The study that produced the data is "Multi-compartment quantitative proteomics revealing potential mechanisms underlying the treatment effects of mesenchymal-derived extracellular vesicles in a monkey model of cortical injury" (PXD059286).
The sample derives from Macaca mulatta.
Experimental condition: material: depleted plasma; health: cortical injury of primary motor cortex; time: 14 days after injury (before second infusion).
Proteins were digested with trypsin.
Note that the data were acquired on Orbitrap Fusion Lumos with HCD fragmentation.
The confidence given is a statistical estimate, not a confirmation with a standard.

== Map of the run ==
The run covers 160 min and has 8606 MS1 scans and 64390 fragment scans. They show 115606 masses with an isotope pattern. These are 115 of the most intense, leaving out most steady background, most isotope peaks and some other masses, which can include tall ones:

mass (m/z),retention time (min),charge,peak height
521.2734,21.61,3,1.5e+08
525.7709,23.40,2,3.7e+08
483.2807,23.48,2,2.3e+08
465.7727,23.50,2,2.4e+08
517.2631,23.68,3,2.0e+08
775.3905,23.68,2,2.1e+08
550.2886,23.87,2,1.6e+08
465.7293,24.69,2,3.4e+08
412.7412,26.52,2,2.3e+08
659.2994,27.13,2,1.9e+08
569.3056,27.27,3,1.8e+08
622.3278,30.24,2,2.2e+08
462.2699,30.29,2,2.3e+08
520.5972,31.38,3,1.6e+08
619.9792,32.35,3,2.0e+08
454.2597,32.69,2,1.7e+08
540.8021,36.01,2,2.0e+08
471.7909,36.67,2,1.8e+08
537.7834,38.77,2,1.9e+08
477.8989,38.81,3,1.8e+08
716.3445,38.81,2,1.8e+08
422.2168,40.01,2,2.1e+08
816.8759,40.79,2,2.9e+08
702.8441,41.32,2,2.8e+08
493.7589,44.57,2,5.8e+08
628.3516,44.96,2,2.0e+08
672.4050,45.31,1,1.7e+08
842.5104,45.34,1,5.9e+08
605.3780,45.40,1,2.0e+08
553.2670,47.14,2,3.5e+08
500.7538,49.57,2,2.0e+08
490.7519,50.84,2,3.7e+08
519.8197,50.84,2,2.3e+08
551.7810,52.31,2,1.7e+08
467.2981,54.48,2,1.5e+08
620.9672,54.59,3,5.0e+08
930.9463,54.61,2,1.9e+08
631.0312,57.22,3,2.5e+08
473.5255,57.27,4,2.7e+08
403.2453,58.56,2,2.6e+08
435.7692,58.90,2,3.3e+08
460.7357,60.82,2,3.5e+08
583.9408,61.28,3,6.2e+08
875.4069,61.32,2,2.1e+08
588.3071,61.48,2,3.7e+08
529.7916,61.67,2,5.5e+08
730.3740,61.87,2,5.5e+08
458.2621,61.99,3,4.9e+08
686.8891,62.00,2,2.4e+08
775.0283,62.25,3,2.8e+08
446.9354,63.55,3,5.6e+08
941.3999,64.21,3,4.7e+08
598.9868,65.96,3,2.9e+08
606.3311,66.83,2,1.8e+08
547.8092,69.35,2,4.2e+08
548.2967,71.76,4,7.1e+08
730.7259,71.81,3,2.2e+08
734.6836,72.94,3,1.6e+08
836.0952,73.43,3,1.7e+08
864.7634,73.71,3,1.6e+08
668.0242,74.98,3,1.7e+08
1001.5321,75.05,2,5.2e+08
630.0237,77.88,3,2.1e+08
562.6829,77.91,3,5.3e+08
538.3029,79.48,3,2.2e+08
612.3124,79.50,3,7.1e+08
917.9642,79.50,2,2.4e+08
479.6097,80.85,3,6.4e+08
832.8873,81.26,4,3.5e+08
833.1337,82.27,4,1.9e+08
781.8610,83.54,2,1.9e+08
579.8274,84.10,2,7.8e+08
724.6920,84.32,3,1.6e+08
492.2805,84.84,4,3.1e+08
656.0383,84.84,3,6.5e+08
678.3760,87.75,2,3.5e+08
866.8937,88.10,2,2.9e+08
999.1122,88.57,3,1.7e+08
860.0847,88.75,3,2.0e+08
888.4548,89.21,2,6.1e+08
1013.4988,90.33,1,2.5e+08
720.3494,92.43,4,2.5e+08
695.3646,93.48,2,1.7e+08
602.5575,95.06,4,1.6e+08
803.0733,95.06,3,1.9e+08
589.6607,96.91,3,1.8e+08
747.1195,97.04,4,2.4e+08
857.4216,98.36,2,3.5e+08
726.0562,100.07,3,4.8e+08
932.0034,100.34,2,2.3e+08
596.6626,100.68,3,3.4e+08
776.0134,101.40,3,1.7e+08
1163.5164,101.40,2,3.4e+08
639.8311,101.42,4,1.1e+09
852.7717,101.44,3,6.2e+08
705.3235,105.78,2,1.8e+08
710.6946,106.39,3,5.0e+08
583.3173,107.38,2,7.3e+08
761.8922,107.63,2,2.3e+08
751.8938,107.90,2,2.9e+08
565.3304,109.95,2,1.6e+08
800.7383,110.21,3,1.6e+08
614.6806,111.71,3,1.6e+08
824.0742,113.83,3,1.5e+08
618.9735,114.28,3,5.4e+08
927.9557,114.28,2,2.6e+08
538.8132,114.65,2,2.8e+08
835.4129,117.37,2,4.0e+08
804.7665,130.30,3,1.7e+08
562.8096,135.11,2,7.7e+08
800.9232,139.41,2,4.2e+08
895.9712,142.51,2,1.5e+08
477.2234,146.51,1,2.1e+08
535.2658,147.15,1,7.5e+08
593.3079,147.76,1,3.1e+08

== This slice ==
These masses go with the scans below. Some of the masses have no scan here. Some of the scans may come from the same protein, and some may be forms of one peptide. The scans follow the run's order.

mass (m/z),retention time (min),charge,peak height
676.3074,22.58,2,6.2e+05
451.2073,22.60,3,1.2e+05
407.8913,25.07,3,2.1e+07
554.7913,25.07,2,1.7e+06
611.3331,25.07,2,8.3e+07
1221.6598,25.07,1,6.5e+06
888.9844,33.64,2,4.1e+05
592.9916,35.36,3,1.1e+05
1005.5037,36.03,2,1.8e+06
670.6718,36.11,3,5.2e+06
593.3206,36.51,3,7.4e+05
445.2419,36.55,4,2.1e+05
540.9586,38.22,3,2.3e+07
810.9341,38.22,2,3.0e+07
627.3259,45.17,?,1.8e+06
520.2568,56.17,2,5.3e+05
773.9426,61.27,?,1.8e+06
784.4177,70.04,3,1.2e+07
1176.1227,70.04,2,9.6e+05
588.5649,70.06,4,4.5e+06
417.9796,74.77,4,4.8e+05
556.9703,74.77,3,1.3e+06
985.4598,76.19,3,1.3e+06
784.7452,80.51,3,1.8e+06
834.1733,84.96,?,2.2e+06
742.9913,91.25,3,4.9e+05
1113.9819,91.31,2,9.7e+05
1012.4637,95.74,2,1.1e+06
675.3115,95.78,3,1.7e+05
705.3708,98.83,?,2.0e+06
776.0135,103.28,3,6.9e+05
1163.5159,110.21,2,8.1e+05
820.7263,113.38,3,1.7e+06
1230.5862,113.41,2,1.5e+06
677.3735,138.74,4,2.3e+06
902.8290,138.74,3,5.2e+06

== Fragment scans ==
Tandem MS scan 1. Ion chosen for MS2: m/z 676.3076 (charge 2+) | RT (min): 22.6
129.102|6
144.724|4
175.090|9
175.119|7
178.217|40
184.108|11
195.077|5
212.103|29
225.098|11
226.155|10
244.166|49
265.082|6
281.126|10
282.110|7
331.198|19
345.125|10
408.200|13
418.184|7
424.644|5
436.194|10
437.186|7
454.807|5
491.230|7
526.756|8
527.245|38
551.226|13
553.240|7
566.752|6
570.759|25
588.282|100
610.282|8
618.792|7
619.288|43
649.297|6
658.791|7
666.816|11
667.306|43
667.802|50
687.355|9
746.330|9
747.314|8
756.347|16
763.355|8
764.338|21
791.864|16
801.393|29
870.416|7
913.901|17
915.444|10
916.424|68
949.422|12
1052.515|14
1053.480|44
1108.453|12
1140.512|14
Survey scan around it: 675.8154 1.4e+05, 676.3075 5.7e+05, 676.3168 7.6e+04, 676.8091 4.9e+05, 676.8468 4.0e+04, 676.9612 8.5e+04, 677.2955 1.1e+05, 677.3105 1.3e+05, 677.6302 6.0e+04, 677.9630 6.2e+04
Candidate: NPSHN(+0.98)NVPC(+57.02)SPK
Estimated confidence: 99%
Source protein: Complement C4-B preproprotein (C4B, H9YW54)
Peak assignments:
129.10: y1-H2O
184.11: a2
195.08: b2-NH3
212.10: b2
225.10: int SH
226.16: y2-H2O
244.17: y2
281.13: b3-H2O
282.11: b3-NH3
331.20: y3
345.13: int PC(+57.02)S
408.20: a4
418.18: b4-H2O
436.19: b4
491.23: y4
527.25: y9(2+)
551.23: b5
570.76: y10(2+)
588.28: y5
610.28: y11-H2O(2+)
619.29: y11(2+)
667.31: prec-H2O(2+)
667.80: prec-NH3(2+)
687.36: y6
746.33: b7-H2O
747.31: b7-NH3
764.34: b7
801.39: y7
916.42: y8
1053.48: y9
1108.45: b10
1140.51: y10

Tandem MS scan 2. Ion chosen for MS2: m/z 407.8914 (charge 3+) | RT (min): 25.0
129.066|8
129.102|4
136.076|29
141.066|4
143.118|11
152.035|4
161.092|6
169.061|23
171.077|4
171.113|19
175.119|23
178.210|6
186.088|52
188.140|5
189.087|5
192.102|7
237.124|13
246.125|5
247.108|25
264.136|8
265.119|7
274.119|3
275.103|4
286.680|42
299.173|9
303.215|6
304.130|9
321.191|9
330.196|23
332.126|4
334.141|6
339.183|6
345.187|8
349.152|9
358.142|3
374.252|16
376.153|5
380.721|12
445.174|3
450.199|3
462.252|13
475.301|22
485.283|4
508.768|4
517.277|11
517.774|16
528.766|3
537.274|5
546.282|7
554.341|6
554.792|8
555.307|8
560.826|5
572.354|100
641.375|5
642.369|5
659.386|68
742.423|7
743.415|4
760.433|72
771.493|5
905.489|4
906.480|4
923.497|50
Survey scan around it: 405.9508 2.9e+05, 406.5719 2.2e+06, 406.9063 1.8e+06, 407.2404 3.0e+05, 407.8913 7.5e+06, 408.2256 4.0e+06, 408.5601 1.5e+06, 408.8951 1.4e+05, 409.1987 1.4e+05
Candidate: LGQYTSPTAKR
Estimated confidence: 99%
Source protein: a variant or close relative of Complement C4-B preproprotein (C4B, H9YW54)
Peak assignments:
136.08: imm. Y
143.12: a2
161.09: int TS-CO
171.08: int TS-H2O
171.11: b2
175.12: y1
186.09: int GQ
189.09: int TS
237.12: int YT-CO
247.11: int YT-H2O
265.12: int YT
286.68: y5(2+)
299.17: b3
303.22: y2
321.19: y6-H2O(2+)
330.20: y6(2+)
349.15: int GQY
374.25: y3
380.72: y7(2+)
450.20: int GQYT
462.25: y8(2+)
475.30: y4
517.28: y9-H2O(2+)
517.77: y9-NH3(2+)
546.28: y10-NH3(2+)
554.34: y5-H2O
554.79: y10(2+)
572.35: y5
641.38: y6-H2O
659.39: y6
742.42: y7-H2O
760.43: y7
905.49: y8-H2O
923.50: y8

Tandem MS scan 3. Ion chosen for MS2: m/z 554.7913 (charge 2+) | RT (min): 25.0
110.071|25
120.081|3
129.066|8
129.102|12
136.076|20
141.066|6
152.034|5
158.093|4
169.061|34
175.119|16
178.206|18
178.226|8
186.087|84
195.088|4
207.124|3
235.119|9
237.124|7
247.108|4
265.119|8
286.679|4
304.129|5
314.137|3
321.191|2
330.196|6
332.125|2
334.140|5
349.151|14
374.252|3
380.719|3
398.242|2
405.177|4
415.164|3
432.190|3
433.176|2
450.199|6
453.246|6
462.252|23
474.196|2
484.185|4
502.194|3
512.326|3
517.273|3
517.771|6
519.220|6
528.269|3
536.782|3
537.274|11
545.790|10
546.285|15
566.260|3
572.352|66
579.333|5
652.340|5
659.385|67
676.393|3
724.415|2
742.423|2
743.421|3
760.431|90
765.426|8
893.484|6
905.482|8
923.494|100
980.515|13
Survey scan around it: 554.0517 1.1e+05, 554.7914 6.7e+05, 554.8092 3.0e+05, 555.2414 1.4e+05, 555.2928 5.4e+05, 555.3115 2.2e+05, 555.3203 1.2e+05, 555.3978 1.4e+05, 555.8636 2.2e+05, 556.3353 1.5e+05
Against scan 2, the neutral mass is about 113.08 Da lighter. The two peak together, so the shorter may have broken off the longer in the ion source. The peaks in common include that scan's y5, y5(2+), y6, y6(2+), y7, y7(2+), y8 and y8(2+). Shifted by that mass: that scan's b3 to 186.09 (b2 here).
Candidate: GQYTSPTAKR
Estimated confidence: 99%
Source protein: a variant or close relative of Complement C4-B preproprotein (C4B, H9YW54)
Peak assignments:
136.08: imm. Y
158.09: a2
169.06: b2-NH3
175.12: y1
186.09: b2
237.12: int YT-CO
247.11: int YT-H2O
265.12: int YT
286.68: y5(2+)
321.19: y6-H2O(2+)
330.20: y6(2+)
332.13: b3-NH3
349.15: b3
374.25: y3
380.72: y7(2+)
398.24: int PTAK
432.19: b4-H2O
433.18: b4-NH3
450.20: b4
453.25: y8-H2O(2+)
462.25: y8(2+)
517.27: y9-H2O(2+)
517.77: y9-NH3(2+)
519.22: b5-H2O
545.79: prec-H2O(2+)
572.35: y5
659.39: y6
742.42: y7-H2O
760.43: y7
905.48: y8-H2O
923.49: y8

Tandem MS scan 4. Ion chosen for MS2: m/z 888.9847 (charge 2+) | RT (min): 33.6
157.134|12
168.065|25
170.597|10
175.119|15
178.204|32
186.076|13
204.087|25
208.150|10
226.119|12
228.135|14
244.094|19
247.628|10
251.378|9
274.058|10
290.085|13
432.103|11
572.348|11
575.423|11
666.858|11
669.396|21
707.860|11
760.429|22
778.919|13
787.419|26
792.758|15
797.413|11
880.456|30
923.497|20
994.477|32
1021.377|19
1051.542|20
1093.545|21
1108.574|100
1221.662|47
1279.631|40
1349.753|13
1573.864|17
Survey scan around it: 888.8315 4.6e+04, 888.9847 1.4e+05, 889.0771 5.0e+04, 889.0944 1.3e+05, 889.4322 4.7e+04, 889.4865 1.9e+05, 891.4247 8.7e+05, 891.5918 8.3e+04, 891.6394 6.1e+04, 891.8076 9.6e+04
Against scan 2, the neutral mass is about 555.30 Da heavier. The peaks in common include scan 2's y1, y5, y7 and y8.
Candidate: AINEKLGQYTSPTAKR
Estimated confidence: 99%
Source protein: a variant or close relative of Complement C4-B preproprotein (C4B, H9YW54)
Peak assignments:
157.13: a2
175.12: y1
228.14: int IN
244.09: int NE
572.35: y5
666.86: y12-NH3(2+)
669.40: b6
760.43: y7
880.46: prec-NH3(2+)
923.50: y8
1051.54: y9
1108.57: y10
1221.66: y11
1349.75: y12

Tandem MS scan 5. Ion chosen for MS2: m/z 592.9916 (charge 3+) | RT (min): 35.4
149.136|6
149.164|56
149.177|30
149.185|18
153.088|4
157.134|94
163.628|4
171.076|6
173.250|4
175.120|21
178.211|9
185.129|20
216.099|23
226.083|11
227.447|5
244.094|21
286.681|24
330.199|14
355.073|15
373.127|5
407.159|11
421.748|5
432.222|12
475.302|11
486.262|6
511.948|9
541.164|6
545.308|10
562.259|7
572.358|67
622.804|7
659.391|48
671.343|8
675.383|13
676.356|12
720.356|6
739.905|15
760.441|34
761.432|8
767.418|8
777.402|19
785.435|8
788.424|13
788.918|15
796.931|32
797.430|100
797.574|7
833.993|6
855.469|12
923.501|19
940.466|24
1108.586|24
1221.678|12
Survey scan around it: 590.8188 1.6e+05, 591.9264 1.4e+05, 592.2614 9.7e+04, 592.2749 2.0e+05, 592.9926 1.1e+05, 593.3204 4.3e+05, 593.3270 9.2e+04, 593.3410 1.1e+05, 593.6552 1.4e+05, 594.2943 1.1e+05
The same neutral mass as scan 4, in a different charge state, but 2 min later. The peaks in common include scan 4's y1, y5, y7, y8, y10 and y11.
Candidate: AINEKLGQYTSPTAKR
Estimated confidence: 99%
Source protein: a variant or close relative of Complement C4-B preproprotein (C4B, H9YW54)
Peak assignments:
157.13: a2
175.12: y1
185.13: b2
216.10: int NE-CO
226.08: int NE-H2O
244.09: int NE
286.68: y5(2+)
330.20: y6(2+)
475.30: y4
572.36: y5
659.39: y6
675.38: y12(2+)
739.91: y13(2+)
760.44: y7
788.42: y14-NH3(2+)
796.93: y14(2+)
923.50: y8
1108.59: y10
1221.68: y11

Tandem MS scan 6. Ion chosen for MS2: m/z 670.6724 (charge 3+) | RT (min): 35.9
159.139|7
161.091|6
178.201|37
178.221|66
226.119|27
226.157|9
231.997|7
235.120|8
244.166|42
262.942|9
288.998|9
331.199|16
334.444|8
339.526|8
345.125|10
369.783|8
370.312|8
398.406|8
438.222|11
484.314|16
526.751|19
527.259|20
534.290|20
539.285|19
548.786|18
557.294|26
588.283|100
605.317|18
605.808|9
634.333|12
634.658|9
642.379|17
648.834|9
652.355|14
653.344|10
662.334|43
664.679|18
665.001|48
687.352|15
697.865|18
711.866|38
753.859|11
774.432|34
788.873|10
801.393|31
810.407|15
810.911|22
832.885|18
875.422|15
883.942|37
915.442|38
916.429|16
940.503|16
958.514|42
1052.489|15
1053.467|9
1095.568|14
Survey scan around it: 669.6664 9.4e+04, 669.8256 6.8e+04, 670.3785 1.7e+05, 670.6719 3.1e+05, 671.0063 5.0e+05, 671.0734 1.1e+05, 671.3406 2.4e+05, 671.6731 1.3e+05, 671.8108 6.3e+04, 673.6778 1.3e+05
Against scan 1, this peptide measures about 658.39 Da heavier. Recurring here: that scan's y2, y3, y5, y6 and y7.
Candidate: GSVFLRNPSHNNVPC(+57.02)SPK
Estimated confidence: 99%
Source protein: Complement C4-B preproprotein (C4B, H9YW54)
Peak assignments:
226.12: b3-H2O
226.16: y2-H2O
244.17: y2
331.20: y3
345.13: int PC(+57.02)S
526.75: y9(2+)
539.29: b10-H2O(2+)
588.28: y5
605.32: b11(2+)
642.38: b6-H2O
662.33: b12(2+)
665.00: prec-NH3(3+)
687.35: y6
711.87: b13(2+)
753.86: y13(2+)
774.43: b7
801.39: y7
810.41: y14(2+)
810.91: y14(2+) iso1
875.42: b16-NH3(2+)
883.94: y15(2+)
915.44: y8
940.50: b9-H2O
958.51: b9
1052.49: y9
1095.57: b10

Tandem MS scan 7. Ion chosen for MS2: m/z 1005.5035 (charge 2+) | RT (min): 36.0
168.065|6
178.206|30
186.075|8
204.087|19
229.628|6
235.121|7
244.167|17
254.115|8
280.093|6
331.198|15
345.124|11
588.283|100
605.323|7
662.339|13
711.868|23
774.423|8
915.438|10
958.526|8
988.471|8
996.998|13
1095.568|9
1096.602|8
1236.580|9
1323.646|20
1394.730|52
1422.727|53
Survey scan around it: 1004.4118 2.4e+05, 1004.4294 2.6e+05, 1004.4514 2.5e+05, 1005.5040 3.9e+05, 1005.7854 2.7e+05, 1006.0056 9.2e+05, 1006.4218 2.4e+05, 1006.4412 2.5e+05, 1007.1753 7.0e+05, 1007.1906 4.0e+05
The same neutral mass as scan 6, in a different charge state and at about the same time. Shared peaks include scan 6's b9, b10, b12(2+), b13(2+), y2, y3, y5 and y8.
Candidate: GSVFLRNPSHNNVPC(+57.02)SPK
Estimated confidence: 90%
Source protein: Complement C4-B preproprotein (C4B, H9YW54)
Peak assignments:
244.17: y2
331.20: y3
345.12: int PC(+57.02)S
588.28: y5
662.34: b12(2+)
711.87: b13(2+)
774.42: b7
915.44: y8
958.53: b9
997.00: prec-NH3(2+)
1095.57: b10
1236.58: y11
1323.65: b12
1394.73: a13
1422.73: b13

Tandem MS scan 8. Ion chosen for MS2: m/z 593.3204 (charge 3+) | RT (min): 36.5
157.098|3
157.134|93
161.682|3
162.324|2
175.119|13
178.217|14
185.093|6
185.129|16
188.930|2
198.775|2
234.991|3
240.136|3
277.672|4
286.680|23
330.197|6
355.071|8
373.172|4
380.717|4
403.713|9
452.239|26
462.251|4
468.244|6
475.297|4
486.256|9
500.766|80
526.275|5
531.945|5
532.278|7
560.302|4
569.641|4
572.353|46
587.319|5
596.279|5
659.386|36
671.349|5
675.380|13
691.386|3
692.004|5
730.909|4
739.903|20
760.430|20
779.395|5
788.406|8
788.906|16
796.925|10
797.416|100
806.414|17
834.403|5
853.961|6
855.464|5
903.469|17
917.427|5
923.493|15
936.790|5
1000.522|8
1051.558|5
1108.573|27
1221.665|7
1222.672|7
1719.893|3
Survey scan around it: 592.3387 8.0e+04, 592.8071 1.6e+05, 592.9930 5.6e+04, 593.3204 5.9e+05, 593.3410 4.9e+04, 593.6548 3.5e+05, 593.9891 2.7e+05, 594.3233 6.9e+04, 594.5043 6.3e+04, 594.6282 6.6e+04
Relative to scan 4, this peptide measures about 0.98 Da heavier. Shared peaks include scan 4's y1, y5, y7, y8, y9, y10 and y11.
Candidate: AIN(+0.98)EKLGQYTSPTAKR
Estimated confidence: 99%
Source protein: a variant or close relative of Complement C4-B preproprotein (C4B, H9YW54)
Peak assignments:
157.10: int SP-CO
157.13: a2
175.12: y1
185.09: int SP
185.13: b2
277.67: y5-H2O(2+)
286.68: y5(2+)
330.20: y6(2+)
373.17: int N(+0.98)EK
380.72: y7(2+)
462.25: y8(2+)
475.30: y4
486.26: int IN(+0.98)EK
500.77: b9-H2O(2+)
526.28: y9(2+)
531.95: y14(3+)
532.28: y14(3+) iso1
569.64: y15(3+)
572.35: y5
587.32: prec-H2O(3+)
659.39: y6
675.38: y12(2+)
730.91: y13-H2O(2+)
739.90: y13(2+)
760.43: y7
788.41: y14-H2O(2+)
788.91: y14-NH3(2+)
797.42: y14(2+)
853.96: y15(2+)
855.46: b8
923.49: y8
1000.52: b9-H2O
1051.56: y9
1108.57: y10
1221.67: y11
1222.67: y11 iso1

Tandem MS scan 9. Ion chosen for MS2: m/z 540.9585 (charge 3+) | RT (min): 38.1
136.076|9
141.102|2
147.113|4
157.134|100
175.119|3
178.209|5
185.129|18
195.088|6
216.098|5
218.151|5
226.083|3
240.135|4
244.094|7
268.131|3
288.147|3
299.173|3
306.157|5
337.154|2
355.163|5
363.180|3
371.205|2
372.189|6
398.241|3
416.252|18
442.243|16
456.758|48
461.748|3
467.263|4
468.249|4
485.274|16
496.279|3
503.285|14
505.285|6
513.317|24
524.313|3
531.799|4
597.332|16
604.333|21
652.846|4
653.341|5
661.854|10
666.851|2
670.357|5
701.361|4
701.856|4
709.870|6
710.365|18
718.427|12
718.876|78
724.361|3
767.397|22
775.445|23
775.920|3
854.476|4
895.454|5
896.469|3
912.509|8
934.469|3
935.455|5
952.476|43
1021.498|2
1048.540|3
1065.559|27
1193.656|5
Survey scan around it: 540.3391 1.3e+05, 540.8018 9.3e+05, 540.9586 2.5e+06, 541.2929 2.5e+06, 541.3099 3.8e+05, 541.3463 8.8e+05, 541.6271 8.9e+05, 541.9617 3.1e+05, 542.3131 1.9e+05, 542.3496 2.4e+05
Relative to scan 5, this peptide measures about 156.10 Da lighter. Recurring here: that scan's b2. Shifted by that mass: that scan's y5 to 416.25 (y4 here), y6 to 503.29 (y5 here), y7 to 604.33 (y6 here), y8 to 767.40 (y7 here), y10 to 952.48 (y9 here).
Candidate: AINEKLGQYTSPTAK
Estimated confidence: 99%
Source protein: a variant or close relative of Complement C4-B preproprotein (C4B, H9YW54)
Peak assignments:
136.08: imm. Y
147.11: y1
157.13: a2
185.13: b2
216.10: int NE-CO
218.15: y2
226.08: int NE-H2O
244.09: int NE
299.17: b3
372.19: int NEK
398.24: y4-H2O
416.25: y4
485.27: y5-H2O
503.29: y5
597.33: y11(2+)
604.33: y6
652.85: y12-H2O(2+)
653.34: y12-NH3(2+)
661.85: y12(2+)
709.87: y13-H2O(2+)
710.37: y13-NH3(2+)
718.88: y13(2+)
767.40: y7
854.48: b8
895.45: y8
934.47: y9-H2O
935.46: y9-NH3
952.48: y9
1048.54: y10-NH3
1065.56: y10
1193.66: y11

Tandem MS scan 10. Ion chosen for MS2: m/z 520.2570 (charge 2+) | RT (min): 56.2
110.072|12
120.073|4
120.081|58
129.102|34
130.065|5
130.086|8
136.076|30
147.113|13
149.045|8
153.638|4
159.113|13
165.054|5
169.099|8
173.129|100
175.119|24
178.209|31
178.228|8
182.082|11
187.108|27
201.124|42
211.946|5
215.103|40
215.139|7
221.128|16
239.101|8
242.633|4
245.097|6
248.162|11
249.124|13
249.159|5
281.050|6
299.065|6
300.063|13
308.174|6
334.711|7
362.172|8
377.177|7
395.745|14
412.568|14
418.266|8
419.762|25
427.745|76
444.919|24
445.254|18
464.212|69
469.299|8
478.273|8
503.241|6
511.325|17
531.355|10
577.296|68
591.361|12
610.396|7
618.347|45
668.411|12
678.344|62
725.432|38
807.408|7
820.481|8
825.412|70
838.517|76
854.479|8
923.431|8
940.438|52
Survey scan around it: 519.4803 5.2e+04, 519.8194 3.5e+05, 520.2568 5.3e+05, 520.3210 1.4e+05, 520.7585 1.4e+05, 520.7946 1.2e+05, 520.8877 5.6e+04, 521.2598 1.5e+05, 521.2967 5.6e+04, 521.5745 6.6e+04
Candidate: VDFTLSSDR
Estimated confidence: 99%
Source protein: Complement C4-B preproprotein (C4B, H9YW54)
Peak assignments:
120.08: imm. F
175.12: y1
187.11: a2
215.10: b2
362.17: b3
377.18: y3
464.21: y4
577.30: y5
678.34: y6
807.41: y7-H2O
825.41: y7
940.44: y8
Likely interfering peptide: TVLGHLGITK, 2+, precursor 519.82. Ions: y1 147.11, b2 201.12, y2 248.16, y4 418.27, y5 531.36, y6 668.41, y7 725.43, y8 838.52

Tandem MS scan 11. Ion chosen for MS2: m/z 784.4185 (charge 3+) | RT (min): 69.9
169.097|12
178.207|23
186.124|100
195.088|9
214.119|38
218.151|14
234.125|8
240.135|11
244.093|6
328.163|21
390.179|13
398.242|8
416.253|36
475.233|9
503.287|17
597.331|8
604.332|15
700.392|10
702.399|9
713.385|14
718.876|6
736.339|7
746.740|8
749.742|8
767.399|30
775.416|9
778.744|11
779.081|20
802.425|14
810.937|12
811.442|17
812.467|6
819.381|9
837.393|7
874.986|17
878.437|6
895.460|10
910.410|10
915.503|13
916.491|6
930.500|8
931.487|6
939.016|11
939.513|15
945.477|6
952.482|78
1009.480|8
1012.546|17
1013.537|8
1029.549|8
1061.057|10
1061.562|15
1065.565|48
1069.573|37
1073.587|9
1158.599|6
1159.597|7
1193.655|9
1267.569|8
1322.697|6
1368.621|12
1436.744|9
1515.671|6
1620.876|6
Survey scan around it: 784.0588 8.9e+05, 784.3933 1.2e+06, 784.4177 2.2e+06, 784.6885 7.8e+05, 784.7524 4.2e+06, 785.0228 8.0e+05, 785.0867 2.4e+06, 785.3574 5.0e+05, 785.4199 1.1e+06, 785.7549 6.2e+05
Relative to scan 9, the neutral mass is about 730.38 Da heavier. Recurring here: scan 9's y6, y7, y8, y9, y10, y11, y11(2+) and y13(2+). Moved by the same mass: that scan's b2 to 915.50 (b8 here), b3 to 1029.55 (b9 here).
Candidate: NVNFQKAINEKLGQYTSPTAK
Estimated confidence: 99%
Source protein: a variant or close relative of Complement C4-B preproprotein (C4B, H9YW54)
Peak assignments:
186.12: a2
214.12: b2
218.15: y2
244.09: int NE
328.16: b3
390.18: int NFQ
398.24: y4-H2O
416.25: y4
475.23: b4
503.29: y5
597.33: y11(2+)
604.33: y6
700.39: b12(2+)
713.39: b6-H2O
718.88: y13(2+)
767.40: y7
775.42: y14(2+)
778.74: prec-NH3(3+)
779.08: prec-NH3(3+) iso1
802.43: b7
810.94: y15(2+)
811.44: y15(2+) iso1
874.99: y16(2+)
878.44: y8-NH3
895.46: y8
915.50: b8
930.50: y17-NH3(2+)
939.02: y17(2+)
939.51: y17(2+) iso1
952.48: y9
1012.55: y18(2+)
1029.55: b9
1061.06: y19-NH3(2+)
1061.56: y19-NH3(2+) iso1
1065.57: y10
1069.57: y19(2+)
1158.60: b10
1159.60: b10 iso1
1193.66: y11
1322.70: y12
1436.74: y13
1620.88: y15
Likely interfering peptide: GHGAANDLTFTEEVDMKEMEK, 3+, precursor 784.69. Ions: b2 195.09, b8 736.34, b9 837.39, y7 910.41, y8 1009.48, y10 1267.57, y12 1515.67

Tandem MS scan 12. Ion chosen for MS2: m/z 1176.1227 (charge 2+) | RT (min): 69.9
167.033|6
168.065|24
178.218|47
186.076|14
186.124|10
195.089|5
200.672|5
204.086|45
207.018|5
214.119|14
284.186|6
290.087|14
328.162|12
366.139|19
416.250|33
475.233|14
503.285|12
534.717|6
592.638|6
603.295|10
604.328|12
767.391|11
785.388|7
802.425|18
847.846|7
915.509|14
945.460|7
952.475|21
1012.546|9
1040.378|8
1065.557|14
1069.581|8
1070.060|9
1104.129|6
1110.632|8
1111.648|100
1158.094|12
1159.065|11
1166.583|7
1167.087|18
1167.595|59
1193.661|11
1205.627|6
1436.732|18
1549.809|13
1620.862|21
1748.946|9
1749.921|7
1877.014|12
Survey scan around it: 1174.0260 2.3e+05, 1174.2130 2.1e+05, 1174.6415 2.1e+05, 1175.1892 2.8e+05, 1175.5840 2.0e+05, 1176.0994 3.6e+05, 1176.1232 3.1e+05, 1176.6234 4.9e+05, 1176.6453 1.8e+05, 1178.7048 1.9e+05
The same neutral mass as scan 11, in a different charge state and at about the same time. The peaks in common include scan 11's y7, y9, y10, y11, y13, y15, y18(2+) and y19(2+).
Candidate: NVNFQKAINEKLGQYTSPTAK
Estimated confidence: 99%
Source protein: a variant or close relative of Complement C4-B preproprotein (C4B, H9YW54)
Peak assignments:
186.12: a2
214.12: b2
328.16: b3
416.25: y4
475.23: b4
503.29: y5
603.30: b5
604.33: y6
767.39: y7
785.39: b7-NH3
802.43: b7
915.51: b8
952.48: y9
1012.55: y18(2+)
1065.56: y10
1069.58: y19(2+)
1167.60: prec-NH3(2+)
1193.66: y11
1436.73: y13
1549.81: y14
1620.86: y15
1748.95: y16
1877.01: y17

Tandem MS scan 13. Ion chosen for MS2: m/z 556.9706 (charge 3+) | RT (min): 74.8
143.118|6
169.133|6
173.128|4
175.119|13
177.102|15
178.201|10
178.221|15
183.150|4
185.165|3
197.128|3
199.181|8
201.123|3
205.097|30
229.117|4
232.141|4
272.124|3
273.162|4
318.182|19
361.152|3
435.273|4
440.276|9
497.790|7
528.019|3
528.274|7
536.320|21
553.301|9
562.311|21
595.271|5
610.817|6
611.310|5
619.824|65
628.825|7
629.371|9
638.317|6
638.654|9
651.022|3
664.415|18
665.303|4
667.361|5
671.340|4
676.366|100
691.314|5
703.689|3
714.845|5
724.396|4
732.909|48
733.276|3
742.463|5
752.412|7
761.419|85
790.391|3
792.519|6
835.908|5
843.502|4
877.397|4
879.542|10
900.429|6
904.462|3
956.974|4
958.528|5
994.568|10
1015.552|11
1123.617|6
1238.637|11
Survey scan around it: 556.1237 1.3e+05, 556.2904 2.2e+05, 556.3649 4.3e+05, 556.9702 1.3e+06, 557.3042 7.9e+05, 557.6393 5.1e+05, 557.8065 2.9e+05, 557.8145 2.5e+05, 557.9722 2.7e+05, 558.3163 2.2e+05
Candidate: FGLLDEDSKKTFLR
Estimated confidence: 99%
Source protein: a variant or close relative of Complement C4-B preproprotein (C4B, H9YW54)
Peak assignments:
175.12: y1
177.10: a2
201.12: int LD-CO
205.10: b2
229.12: int LD
318.18: b3
435.27: y3
440.28: y7(2+)
497.79: y8(2+)
536.32: y4
553.30: y9-H2O(2+)
562.31: y9(2+)
610.82: y10-H2O(2+)
611.31: y10-NH3(2+)
619.82: y10(2+)
664.42: y5
667.36: y11-H2O(2+)
676.37: y11(2+)
724.40: y12-NH3(2+)
732.91: y12(2+)
752.41: y13-H2O(2+)
761.42: y13(2+)
792.52: y6
877.40: b8
879.54: y7
994.57: y8
1123.62: y9
1238.64: y10

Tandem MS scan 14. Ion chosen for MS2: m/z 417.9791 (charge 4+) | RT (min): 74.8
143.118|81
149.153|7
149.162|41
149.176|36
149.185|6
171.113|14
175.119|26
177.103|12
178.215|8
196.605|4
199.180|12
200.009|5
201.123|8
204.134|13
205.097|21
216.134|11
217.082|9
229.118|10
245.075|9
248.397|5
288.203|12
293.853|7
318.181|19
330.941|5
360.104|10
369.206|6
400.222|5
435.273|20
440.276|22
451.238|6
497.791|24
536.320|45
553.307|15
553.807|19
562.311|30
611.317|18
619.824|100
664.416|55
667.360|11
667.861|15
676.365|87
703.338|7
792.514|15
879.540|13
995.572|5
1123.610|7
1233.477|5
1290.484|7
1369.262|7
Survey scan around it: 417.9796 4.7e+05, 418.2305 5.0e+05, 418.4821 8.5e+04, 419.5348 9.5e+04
Same neutral mass as scan 13, at another charge and at about the same time. Shared peaks include scan 13's y6, y7, y7(2+), y8(2+), y9, y9(2+), y10(2+) and y11(2+).
Candidate: FGLLDEDSKKTFLR
Estimated confidence: 99%
Source protein: a variant or close relative of Complement C4-B preproprotein (C4B, H9YW54)
Peak assignments:
143.12: int GL-CO
171.11: int GL
175.12: y1
177.10: a2
201.12: int LD-CO
205.10: b2
216.13: int SK
217.08: int DE-CO
229.12: int LD
245.08: int DE
288.20: y2
293.85: y7(3+)
318.18: b3
360.10: int DED
435.27: y3
440.28: y7(2+)
497.79: y8(2+)
536.32: y4
553.31: y9-H2O(2+)
553.81: y9-H2O(2+) iso1
562.31: y9(2+)
611.32: y10-NH3(2+)
619.82: y10(2+)
664.42: y5
667.36: y11-H2O(2+)
667.86: y11-H2O(2+) iso1
676.37: y11(2+)
792.51: y6
879.54: y7
1123.61: y9

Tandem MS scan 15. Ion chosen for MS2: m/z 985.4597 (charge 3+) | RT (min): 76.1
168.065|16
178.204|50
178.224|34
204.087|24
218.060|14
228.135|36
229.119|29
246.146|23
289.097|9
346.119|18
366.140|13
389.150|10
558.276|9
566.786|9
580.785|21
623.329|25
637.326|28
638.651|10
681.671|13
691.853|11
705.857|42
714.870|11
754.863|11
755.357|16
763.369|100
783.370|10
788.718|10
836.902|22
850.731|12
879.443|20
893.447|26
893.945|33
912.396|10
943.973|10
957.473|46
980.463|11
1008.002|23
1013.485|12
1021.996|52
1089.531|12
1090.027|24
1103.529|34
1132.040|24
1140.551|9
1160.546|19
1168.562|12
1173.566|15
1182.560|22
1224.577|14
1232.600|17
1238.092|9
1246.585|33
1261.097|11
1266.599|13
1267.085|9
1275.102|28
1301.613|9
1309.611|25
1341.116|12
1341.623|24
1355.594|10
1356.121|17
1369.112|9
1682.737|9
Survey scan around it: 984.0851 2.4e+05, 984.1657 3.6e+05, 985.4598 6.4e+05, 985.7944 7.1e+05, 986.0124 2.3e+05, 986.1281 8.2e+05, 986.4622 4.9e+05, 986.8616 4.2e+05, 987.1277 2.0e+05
Candidate: STRQRAAC(+57.02)TQLHDFLQEYGTQGC(+57.02)QV
Estimated confidence: 99%
Source protein: a variant or close relative of Complement C4-B preproprotein (C4B, H9YW54)
Peak assignments:
218.06: int GC(+57.02)
228.14: y2-H2O
229.12: y2-NH3
246.15: y2
289.10: int C(+57.02)Q
346.12: int QGC(+57.02)
389.15: y3-NH3
580.79: b10(2+)
637.33: b11(2+)
705.86: b12(2+)
754.86: b13-NH3(2+)
763.37: b13(2+)
836.90: b14(2+)
893.45: b15(2+)
893.95: b15(2+) iso1
912.40: y8
957.47: b16(2+)
1013.49: b17-NH3(2+)
1022.00: b17(2+)
1103.53: b18(2+)
1132.04: b19(2+)
1173.57: b20-H2O(2+)
1182.56: b20(2+)
1238.09: b21-NH3(2+)
1246.59: b21(2+)
1266.60: b22-NH3(2+)
1275.10: b22(2+)

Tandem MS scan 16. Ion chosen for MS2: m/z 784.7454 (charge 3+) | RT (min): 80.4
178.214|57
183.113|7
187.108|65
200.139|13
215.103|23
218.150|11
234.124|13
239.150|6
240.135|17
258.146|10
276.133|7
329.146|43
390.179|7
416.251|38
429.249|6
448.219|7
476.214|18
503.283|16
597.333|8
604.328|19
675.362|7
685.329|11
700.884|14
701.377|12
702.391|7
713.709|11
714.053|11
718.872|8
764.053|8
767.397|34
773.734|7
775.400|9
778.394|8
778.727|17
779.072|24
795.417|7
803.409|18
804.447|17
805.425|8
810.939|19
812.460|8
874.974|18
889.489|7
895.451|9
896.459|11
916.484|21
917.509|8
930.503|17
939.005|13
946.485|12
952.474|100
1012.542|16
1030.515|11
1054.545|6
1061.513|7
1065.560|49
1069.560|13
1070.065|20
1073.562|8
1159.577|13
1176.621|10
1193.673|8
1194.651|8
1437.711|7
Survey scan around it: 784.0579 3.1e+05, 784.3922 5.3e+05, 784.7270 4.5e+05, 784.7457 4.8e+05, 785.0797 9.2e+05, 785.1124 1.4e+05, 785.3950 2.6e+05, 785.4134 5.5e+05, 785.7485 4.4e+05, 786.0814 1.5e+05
Relative to scan 11, the neutral mass is about 0.98 Da heavier. The peaks in common include that scan's y11(2+), y13(2+), y14(2+), y15(2+), y16(2+), y17(2+), y18(2+) and y19(2+). Moved by the same mass: that scan's b2 to 215.10, b3 to 329.15, b4 to 476.21, b7 to 803.41, b8 to 916.48.
Candidate: N(+0.98)VNFQKAINEKLGQYTSPTAK
Estimated confidence: 95%
Source protein: a variant or close relative of Complement C4-B preproprotein (C4B, H9YW54)
Peak assignments:
187.11: a2
200.14: y2-H2O
215.10: b2
218.15: y2
240.14: int EK-H2O
258.15: int EK
276.13: int FQ
329.15: b3
390.18: int NFQ
416.25: y4
448.22: a4
476.21: b4
503.28: y5
597.33: y11(2+)
604.33: y6
675.36: y18(3+)
700.88: b12(2+)
718.87: y13(2+)
767.40: y7
775.40: y14(2+)
778.73: prec-H2O(3+)
779.07: prec-NH3(3+)
803.41: b7
810.94: y15(2+)
874.97: y16(2+)
895.45: y8
916.48: b8
930.50: y17-NH3(2+)
939.01: y17(2+)
952.47: y9
1012.54: y18(2+)
1030.52: b9
1065.56: y10
1069.56: y19(2+)
1070.07: y19(2+) iso1
1159.58: b10
1176.62: y11-NH3
1193.67: y11

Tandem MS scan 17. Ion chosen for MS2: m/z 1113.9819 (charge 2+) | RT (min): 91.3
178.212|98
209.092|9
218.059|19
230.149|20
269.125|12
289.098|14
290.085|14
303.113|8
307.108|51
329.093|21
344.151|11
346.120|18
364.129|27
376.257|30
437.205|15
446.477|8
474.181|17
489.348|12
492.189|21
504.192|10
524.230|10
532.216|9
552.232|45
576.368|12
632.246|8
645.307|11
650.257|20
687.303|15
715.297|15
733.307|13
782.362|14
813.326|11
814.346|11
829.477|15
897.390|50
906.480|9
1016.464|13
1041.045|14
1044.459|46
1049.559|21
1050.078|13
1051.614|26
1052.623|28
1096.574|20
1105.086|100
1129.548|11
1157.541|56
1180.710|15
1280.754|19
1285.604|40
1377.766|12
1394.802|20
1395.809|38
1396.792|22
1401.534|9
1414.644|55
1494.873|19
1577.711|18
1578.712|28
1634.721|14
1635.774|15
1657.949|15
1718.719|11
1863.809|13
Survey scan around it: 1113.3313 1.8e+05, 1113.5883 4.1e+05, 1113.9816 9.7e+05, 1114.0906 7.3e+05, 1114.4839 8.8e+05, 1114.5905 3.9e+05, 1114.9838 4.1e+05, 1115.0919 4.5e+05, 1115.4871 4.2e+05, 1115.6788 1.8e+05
Candidate: AAC(+57.02)TQLHDFLQEYGTQGC(+57.02)Q
Estimated confidence: 99%
Source protein: a variant or close relative of Complement C4-B preproprotein (C4B, H9YW54)
Peak assignments:
289.10: y2-H2O
290.09: y2-NH3
303.11: b3
307.11: y2
346.12: y3-H2O
364.13: y3
474.18: y4-H2O
492.19: y4
532.22: b5
632.25: y6-H2O
645.31: b6
650.26: y6
782.36: b7
813.33: y7
897.39: b8
1016.46: a9
1044.46: b9
1129.55: a10
1157.54: b10
1285.60: b11
1414.64: b12
1577.71: b13
1578.71: b13 iso1
1634.72: b14

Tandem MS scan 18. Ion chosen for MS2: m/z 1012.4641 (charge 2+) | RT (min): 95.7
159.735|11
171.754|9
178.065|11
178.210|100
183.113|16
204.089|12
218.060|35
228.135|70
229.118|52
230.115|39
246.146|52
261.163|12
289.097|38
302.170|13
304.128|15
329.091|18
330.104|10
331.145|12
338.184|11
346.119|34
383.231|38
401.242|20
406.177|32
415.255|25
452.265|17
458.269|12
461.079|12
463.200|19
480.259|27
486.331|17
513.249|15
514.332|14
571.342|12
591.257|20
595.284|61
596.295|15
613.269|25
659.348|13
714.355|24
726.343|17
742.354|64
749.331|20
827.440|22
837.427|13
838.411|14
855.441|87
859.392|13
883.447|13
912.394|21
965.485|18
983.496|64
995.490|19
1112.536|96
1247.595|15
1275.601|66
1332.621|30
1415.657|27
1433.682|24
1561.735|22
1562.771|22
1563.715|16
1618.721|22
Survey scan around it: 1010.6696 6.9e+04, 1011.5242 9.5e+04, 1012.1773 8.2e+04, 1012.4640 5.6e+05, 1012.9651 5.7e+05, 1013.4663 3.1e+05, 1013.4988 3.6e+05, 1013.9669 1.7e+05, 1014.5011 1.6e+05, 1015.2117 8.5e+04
Candidate: TQLHDFLQEYGTQGC(+57.02)QV
Estimated confidence: 99%
Source protein: a variant or close relative of Complement C4-B preproprotein (C4B, H9YW54)
Peak assignments:
218.06: int GC(+57.02)
228.14: y2-H2O
229.12: y2-NH3
230.12: b2
246.15: y2
261.16: int FL
289.10: int C(+57.02)Q
346.12: int QGC(+57.02)
406.18: y3
452.27: a4
463.20: y4
480.26: b4
513.25: int LHDF
591.26: y5
595.28: b5
714.36: a6
742.35: b6
749.33: y7
827.44: a7
837.43: b7-H2O
838.41: b7-NH3
855.44: b7
912.39: y8
965.49: b8-H2O
983.50: b8
1112.54: b9
1275.60: b10
1332.62: b11
1415.66: b12-H2O
1433.68: b12
1561.74: b13

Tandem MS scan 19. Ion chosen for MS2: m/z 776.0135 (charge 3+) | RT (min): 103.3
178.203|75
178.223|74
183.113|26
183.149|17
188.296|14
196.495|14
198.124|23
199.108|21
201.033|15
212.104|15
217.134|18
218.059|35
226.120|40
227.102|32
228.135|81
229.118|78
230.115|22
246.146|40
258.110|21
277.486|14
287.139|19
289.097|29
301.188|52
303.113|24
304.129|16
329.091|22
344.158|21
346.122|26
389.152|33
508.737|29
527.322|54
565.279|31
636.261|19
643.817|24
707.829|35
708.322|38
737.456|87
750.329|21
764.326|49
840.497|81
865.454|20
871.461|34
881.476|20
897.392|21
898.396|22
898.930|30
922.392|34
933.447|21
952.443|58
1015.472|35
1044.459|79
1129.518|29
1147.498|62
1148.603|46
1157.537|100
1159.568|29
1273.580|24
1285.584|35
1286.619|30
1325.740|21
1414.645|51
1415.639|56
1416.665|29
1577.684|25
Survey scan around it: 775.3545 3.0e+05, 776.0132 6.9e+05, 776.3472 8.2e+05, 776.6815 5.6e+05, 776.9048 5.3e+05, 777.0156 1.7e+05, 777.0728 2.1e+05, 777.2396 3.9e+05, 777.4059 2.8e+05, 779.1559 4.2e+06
Against scan 17, this peptide measures about 99.07 Da heavier. Shared peaks include that scan's b3, b8, b9, b10, b11, b12 and b13.
Candidate: AAC(+57.02)TQLHDFLQEYGTQGC(+57.02)QV
Estimated confidence: 90%
Source protein: a variant or close relative of Complement C4-B preproprotein (C4B, H9YW54)
Peak assignments:
228.14: y2-H2O
229.12: y2-NH3
246.15: y2
303.11: b3
344.16: int GTQG
389.15: y3-NH3
707.83: b12(2+)
897.39: b8
898.40: b8 iso1
1044.46: b9
1157.54: b10
1285.58: b11
1414.65: b12
1415.64: b12 iso1
1577.68: b13

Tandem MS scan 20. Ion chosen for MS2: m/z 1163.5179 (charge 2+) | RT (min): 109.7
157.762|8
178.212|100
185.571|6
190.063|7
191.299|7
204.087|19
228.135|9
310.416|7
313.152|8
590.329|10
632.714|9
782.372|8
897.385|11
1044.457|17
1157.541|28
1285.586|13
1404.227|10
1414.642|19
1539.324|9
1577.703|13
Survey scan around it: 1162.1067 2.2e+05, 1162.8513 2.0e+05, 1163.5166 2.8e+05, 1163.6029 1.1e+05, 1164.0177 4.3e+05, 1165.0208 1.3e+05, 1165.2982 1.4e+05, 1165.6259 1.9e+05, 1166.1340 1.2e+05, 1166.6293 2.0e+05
The same neutral mass as scan 19, at another charge, but 6 min later. The peaks in common include that scan's b8, b9, b10, b11, b12 and b13.
Candidate: AAC(+57.02)TQLHDFLQEYGTQGC(+57.02)QV
Estimated confidence: 90%
Source protein: a variant or close relative of Complement C4-B preproprotein (C4B, H9YW54)
Peak assignments:
228.14: y2-H2O
782.37: b7
897.39: b8
1044.46: b9
1157.54: b10
1285.59: b11
1414.64: b12
1577.70: b13

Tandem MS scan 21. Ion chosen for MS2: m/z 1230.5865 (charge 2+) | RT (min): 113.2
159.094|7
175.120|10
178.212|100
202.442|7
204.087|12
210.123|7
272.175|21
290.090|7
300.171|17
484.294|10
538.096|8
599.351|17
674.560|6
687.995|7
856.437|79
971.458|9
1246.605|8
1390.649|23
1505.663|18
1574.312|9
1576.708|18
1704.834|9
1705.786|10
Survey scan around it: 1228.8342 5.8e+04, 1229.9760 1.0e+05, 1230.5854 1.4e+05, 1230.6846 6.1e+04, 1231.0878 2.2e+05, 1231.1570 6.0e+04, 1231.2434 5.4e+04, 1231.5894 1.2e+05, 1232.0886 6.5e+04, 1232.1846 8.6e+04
Candidate: WLLSQQQADGSFQDPC(+57.02)PVLDR
Estimated confidence: 90%
Source protein: a variant or close relative of Complement C4-B preproprotein (C4B, H9YW54)
Peak assignments:
159.09: imm. W
175.12: y1
272.18: a2
300.17: b2
484.29: y4-H2O
599.35: y5
856.44: y7
971.46: y8
1246.61: y10
1390.65: y12
1505.66: y13
1576.71: y14

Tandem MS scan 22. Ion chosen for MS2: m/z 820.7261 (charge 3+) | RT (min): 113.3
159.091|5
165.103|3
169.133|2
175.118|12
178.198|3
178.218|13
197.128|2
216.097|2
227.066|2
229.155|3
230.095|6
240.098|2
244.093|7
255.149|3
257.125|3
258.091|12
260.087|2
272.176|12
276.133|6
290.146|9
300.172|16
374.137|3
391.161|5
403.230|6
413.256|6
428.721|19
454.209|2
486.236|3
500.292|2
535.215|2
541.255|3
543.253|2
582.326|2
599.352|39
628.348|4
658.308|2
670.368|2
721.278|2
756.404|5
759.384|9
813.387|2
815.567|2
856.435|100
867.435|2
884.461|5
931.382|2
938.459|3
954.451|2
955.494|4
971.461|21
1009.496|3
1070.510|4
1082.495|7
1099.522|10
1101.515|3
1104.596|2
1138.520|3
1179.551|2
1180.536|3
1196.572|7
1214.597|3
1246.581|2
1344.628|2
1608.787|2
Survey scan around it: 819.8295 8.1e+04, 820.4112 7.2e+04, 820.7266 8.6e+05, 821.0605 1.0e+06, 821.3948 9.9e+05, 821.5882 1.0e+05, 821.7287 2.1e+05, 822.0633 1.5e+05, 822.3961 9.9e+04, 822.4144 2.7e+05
Same neutral mass as scan 21, at another charge and at about the same time. Recurring here: scan 21's b2, y1, y5, y7, y8 and y10.
Candidate: WLLSQQQADGSFQDPC(+57.02)PVLDR
Estimated confidence: 99%
Source protein: a variant or close relative of Complement C4-B preproprotein (C4B, H9YW54)
Peak assignments:
159.09: imm. W
169.13: int PV-CO
175.12: y1
197.13: int PV
216.10: int SQ
230.10: int PC(+57.02)-CO
244.09: int QD
257.13: int QQ
258.09: int PC(+57.02)
260.09: int DGS
272.18: a2
276.13: int FQ
290.15: y2
300.17: b2
391.16: int FQD
403.23: y3
413.26: b3
428.72: y7(2+)
454.21: int PC(+57.02)PV
486.24: y8(2+)
500.29: b4
541.26: y9-H2O(2+)
582.33: y5-NH3
599.35: y5
628.35: b5
658.31: y11-H2O(2+)
756.40: b6
759.38: y6
856.44: y7
867.44: b7-NH3
884.46: b7
955.49: b8
971.46: y8
1082.50: y9-NH3
1099.52: y9
1196.57: b11-H2O
1214.60: b11
1246.58: y10
1344.63: b12-NH3

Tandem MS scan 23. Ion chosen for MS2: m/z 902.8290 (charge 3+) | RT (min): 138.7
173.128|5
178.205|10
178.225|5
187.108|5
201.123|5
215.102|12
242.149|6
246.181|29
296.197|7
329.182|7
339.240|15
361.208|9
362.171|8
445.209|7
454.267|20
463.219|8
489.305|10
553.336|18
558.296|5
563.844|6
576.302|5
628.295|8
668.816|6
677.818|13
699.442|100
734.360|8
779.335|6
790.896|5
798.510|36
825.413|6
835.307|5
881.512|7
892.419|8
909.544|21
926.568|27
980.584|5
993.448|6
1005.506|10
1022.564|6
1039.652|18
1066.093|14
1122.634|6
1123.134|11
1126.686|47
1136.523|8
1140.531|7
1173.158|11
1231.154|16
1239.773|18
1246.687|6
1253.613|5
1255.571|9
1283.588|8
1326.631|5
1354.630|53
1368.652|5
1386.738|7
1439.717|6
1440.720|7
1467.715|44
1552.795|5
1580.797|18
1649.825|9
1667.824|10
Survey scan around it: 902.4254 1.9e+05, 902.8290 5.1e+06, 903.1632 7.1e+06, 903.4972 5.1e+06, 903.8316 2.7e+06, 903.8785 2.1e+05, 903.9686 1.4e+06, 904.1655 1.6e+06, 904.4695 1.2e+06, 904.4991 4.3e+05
Candidate: VDFTLSSDRDFALLSLQVPLKDVK
Estimated confidence: 99%
Source protein: Complement C4-B preproprotein (C4B, H9YW54)
Peak assignments:
173.13: int LS-CO
187.11: a2
201.12: int LS
215.10: b2
242.15: int LQ
246.18: y2
329.18: int SLQ
339.24: int PLK
361.21: y3
362.17: b3
445.21: b4-H2O
454.27: int PLKD
463.22: b4
489.31: y4
553.34: int PLKDV
558.30: b5-H2O
563.84: y10(2+)
576.30: b5
668.82: b12-H2O(2+)
677.82: b12(2+)
699.44: y6
734.36: b13(2+)
790.90: b14(2+)
798.51: y7
825.41: b15-H2O(2+)
909.54: y8-NH3
926.57: y8
1039.65: y9
1066.09: y19(2+)
1122.63: y20(2+)
1123.13: y20(2+) iso1
1126.69: y10
1136.52: b10
1173.16: y21(2+)
1231.15: b22(2+)
1239.77: y11
1246.69: y22(2+)
1283.59: b11
1326.63: a12
1354.63: b12
1439.72: a13
1440.72: a13 iso1
1467.72: b13
1552.80: a14
1580.80: b14
1649.83: b15-H2O
1667.82: b15

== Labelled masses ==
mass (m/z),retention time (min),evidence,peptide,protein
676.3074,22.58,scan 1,NPSHN(+0.98)NVPC(+57.02)SPK,C4B
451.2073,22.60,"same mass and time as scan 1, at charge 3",NPSHN(+0.98)NVPC(+57.02)SPK,C4B
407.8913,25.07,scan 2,LGQYTSPTAKR,a variant or close relative of C4B
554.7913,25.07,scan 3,GQYTSPTAKR,a variant or close relative of C4B
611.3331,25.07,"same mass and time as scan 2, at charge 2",LGQYTSPTAKR,a variant or close relative of C4B
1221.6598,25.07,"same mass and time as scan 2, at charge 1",LGQYTSPTAKR,a variant or close relative of C4B
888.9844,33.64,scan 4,AINEKLGQYTSPTAKR,a variant or close relative of C4B
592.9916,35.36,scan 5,AINEKLGQYTSPTAKR,a variant or close relative of C4B
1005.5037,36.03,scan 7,GSVFLRNPSHNNVPC(+57.02)SPK,C4B
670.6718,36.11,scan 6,GSVFLRNPSHNNVPC(+57.02)SPK,C4B
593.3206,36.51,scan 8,AIN(+0.98)EKLGQYTSPTAKR,a variant or close relative of C4B
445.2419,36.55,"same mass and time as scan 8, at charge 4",AIN(+0.98)EKLGQYTSPTAKR,a variant or close relative of C4B
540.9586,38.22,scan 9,AINEKLGQYTSPTAK,a variant or close relative of C4B
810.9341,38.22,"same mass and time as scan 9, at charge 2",AINEKLGQYTSPTAK,a variant or close relative of C4B
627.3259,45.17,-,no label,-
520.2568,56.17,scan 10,VDFTLSSDR,C4B
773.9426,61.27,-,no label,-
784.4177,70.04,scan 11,NVNFQKAINEKLGQYTSPTAK,a variant or close relative of C4B
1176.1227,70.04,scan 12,NVNFQKAINEKLGQYTSPTAK,a variant or close relative of C4B
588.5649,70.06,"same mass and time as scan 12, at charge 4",NVNFQKAINEKLGQYTSPTAK,a variant or close relative of C4B
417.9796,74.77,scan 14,FGLLDEDSKKTFLR,a variant or close relative of C4B
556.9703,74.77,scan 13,FGLLDEDSKKTFLR,a variant or close relative of C4B
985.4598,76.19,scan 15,STRQRAAC(+57.02)TQLHDFLQEYGTQGC(+57.02)QV,a variant or close relative of C4B
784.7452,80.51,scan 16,N(+0.98)VNFQKAINEKLGQYTSPTAK,a variant or close relative of C4B
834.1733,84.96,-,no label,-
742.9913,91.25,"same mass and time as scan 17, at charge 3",AAC(+57.02)TQLHDFLQEYGTQGC(+57.02)Q,a variant or close relative of C4B
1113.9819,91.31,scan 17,AAC(+57.02)TQLHDFLQEYGTQGC(+57.02)Q,a variant or close relative of C4B
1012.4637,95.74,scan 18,TQLHDFLQEYGTQGC(+57.02)QV,a variant or close relative of C4B
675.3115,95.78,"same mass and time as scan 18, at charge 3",TQLHDFLQEYGTQGC(+57.02)QV,a variant or close relative of C4B
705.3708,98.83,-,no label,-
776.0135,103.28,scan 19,AAC(+57.02)TQLHDFLQEYGTQGC(+57.02)QV,a variant or close relative of C4B
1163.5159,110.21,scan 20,AAC(+57.02)TQLHDFLQEYGTQGC(+57.02)QV,a variant or close relative of C4B
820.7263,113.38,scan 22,WLLSQQQADGSFQDPC(+57.02)PVLDR,a variant or close relative of C4B
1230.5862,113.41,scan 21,WLLSQQQADGSFQDPC(+57.02)PVLDR,a variant or close relative of C4B
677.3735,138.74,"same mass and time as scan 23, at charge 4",VDFTLSSDRDFALLSLQVPLKDVK,C4B
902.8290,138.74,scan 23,VDFTLSSDRDFALLSLQVPLKDVK,C4B

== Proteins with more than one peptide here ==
- Scans 1, 2, 3, 4, 5, 6, 7, 8, 9, 10, 11, 12, 13, 14, 15, 16, 17, 18, 19, 20, 21, 22 and 23: 15 peptides of Complement C4-B preproprotein (C4B, H9YW54) or of its close relatives.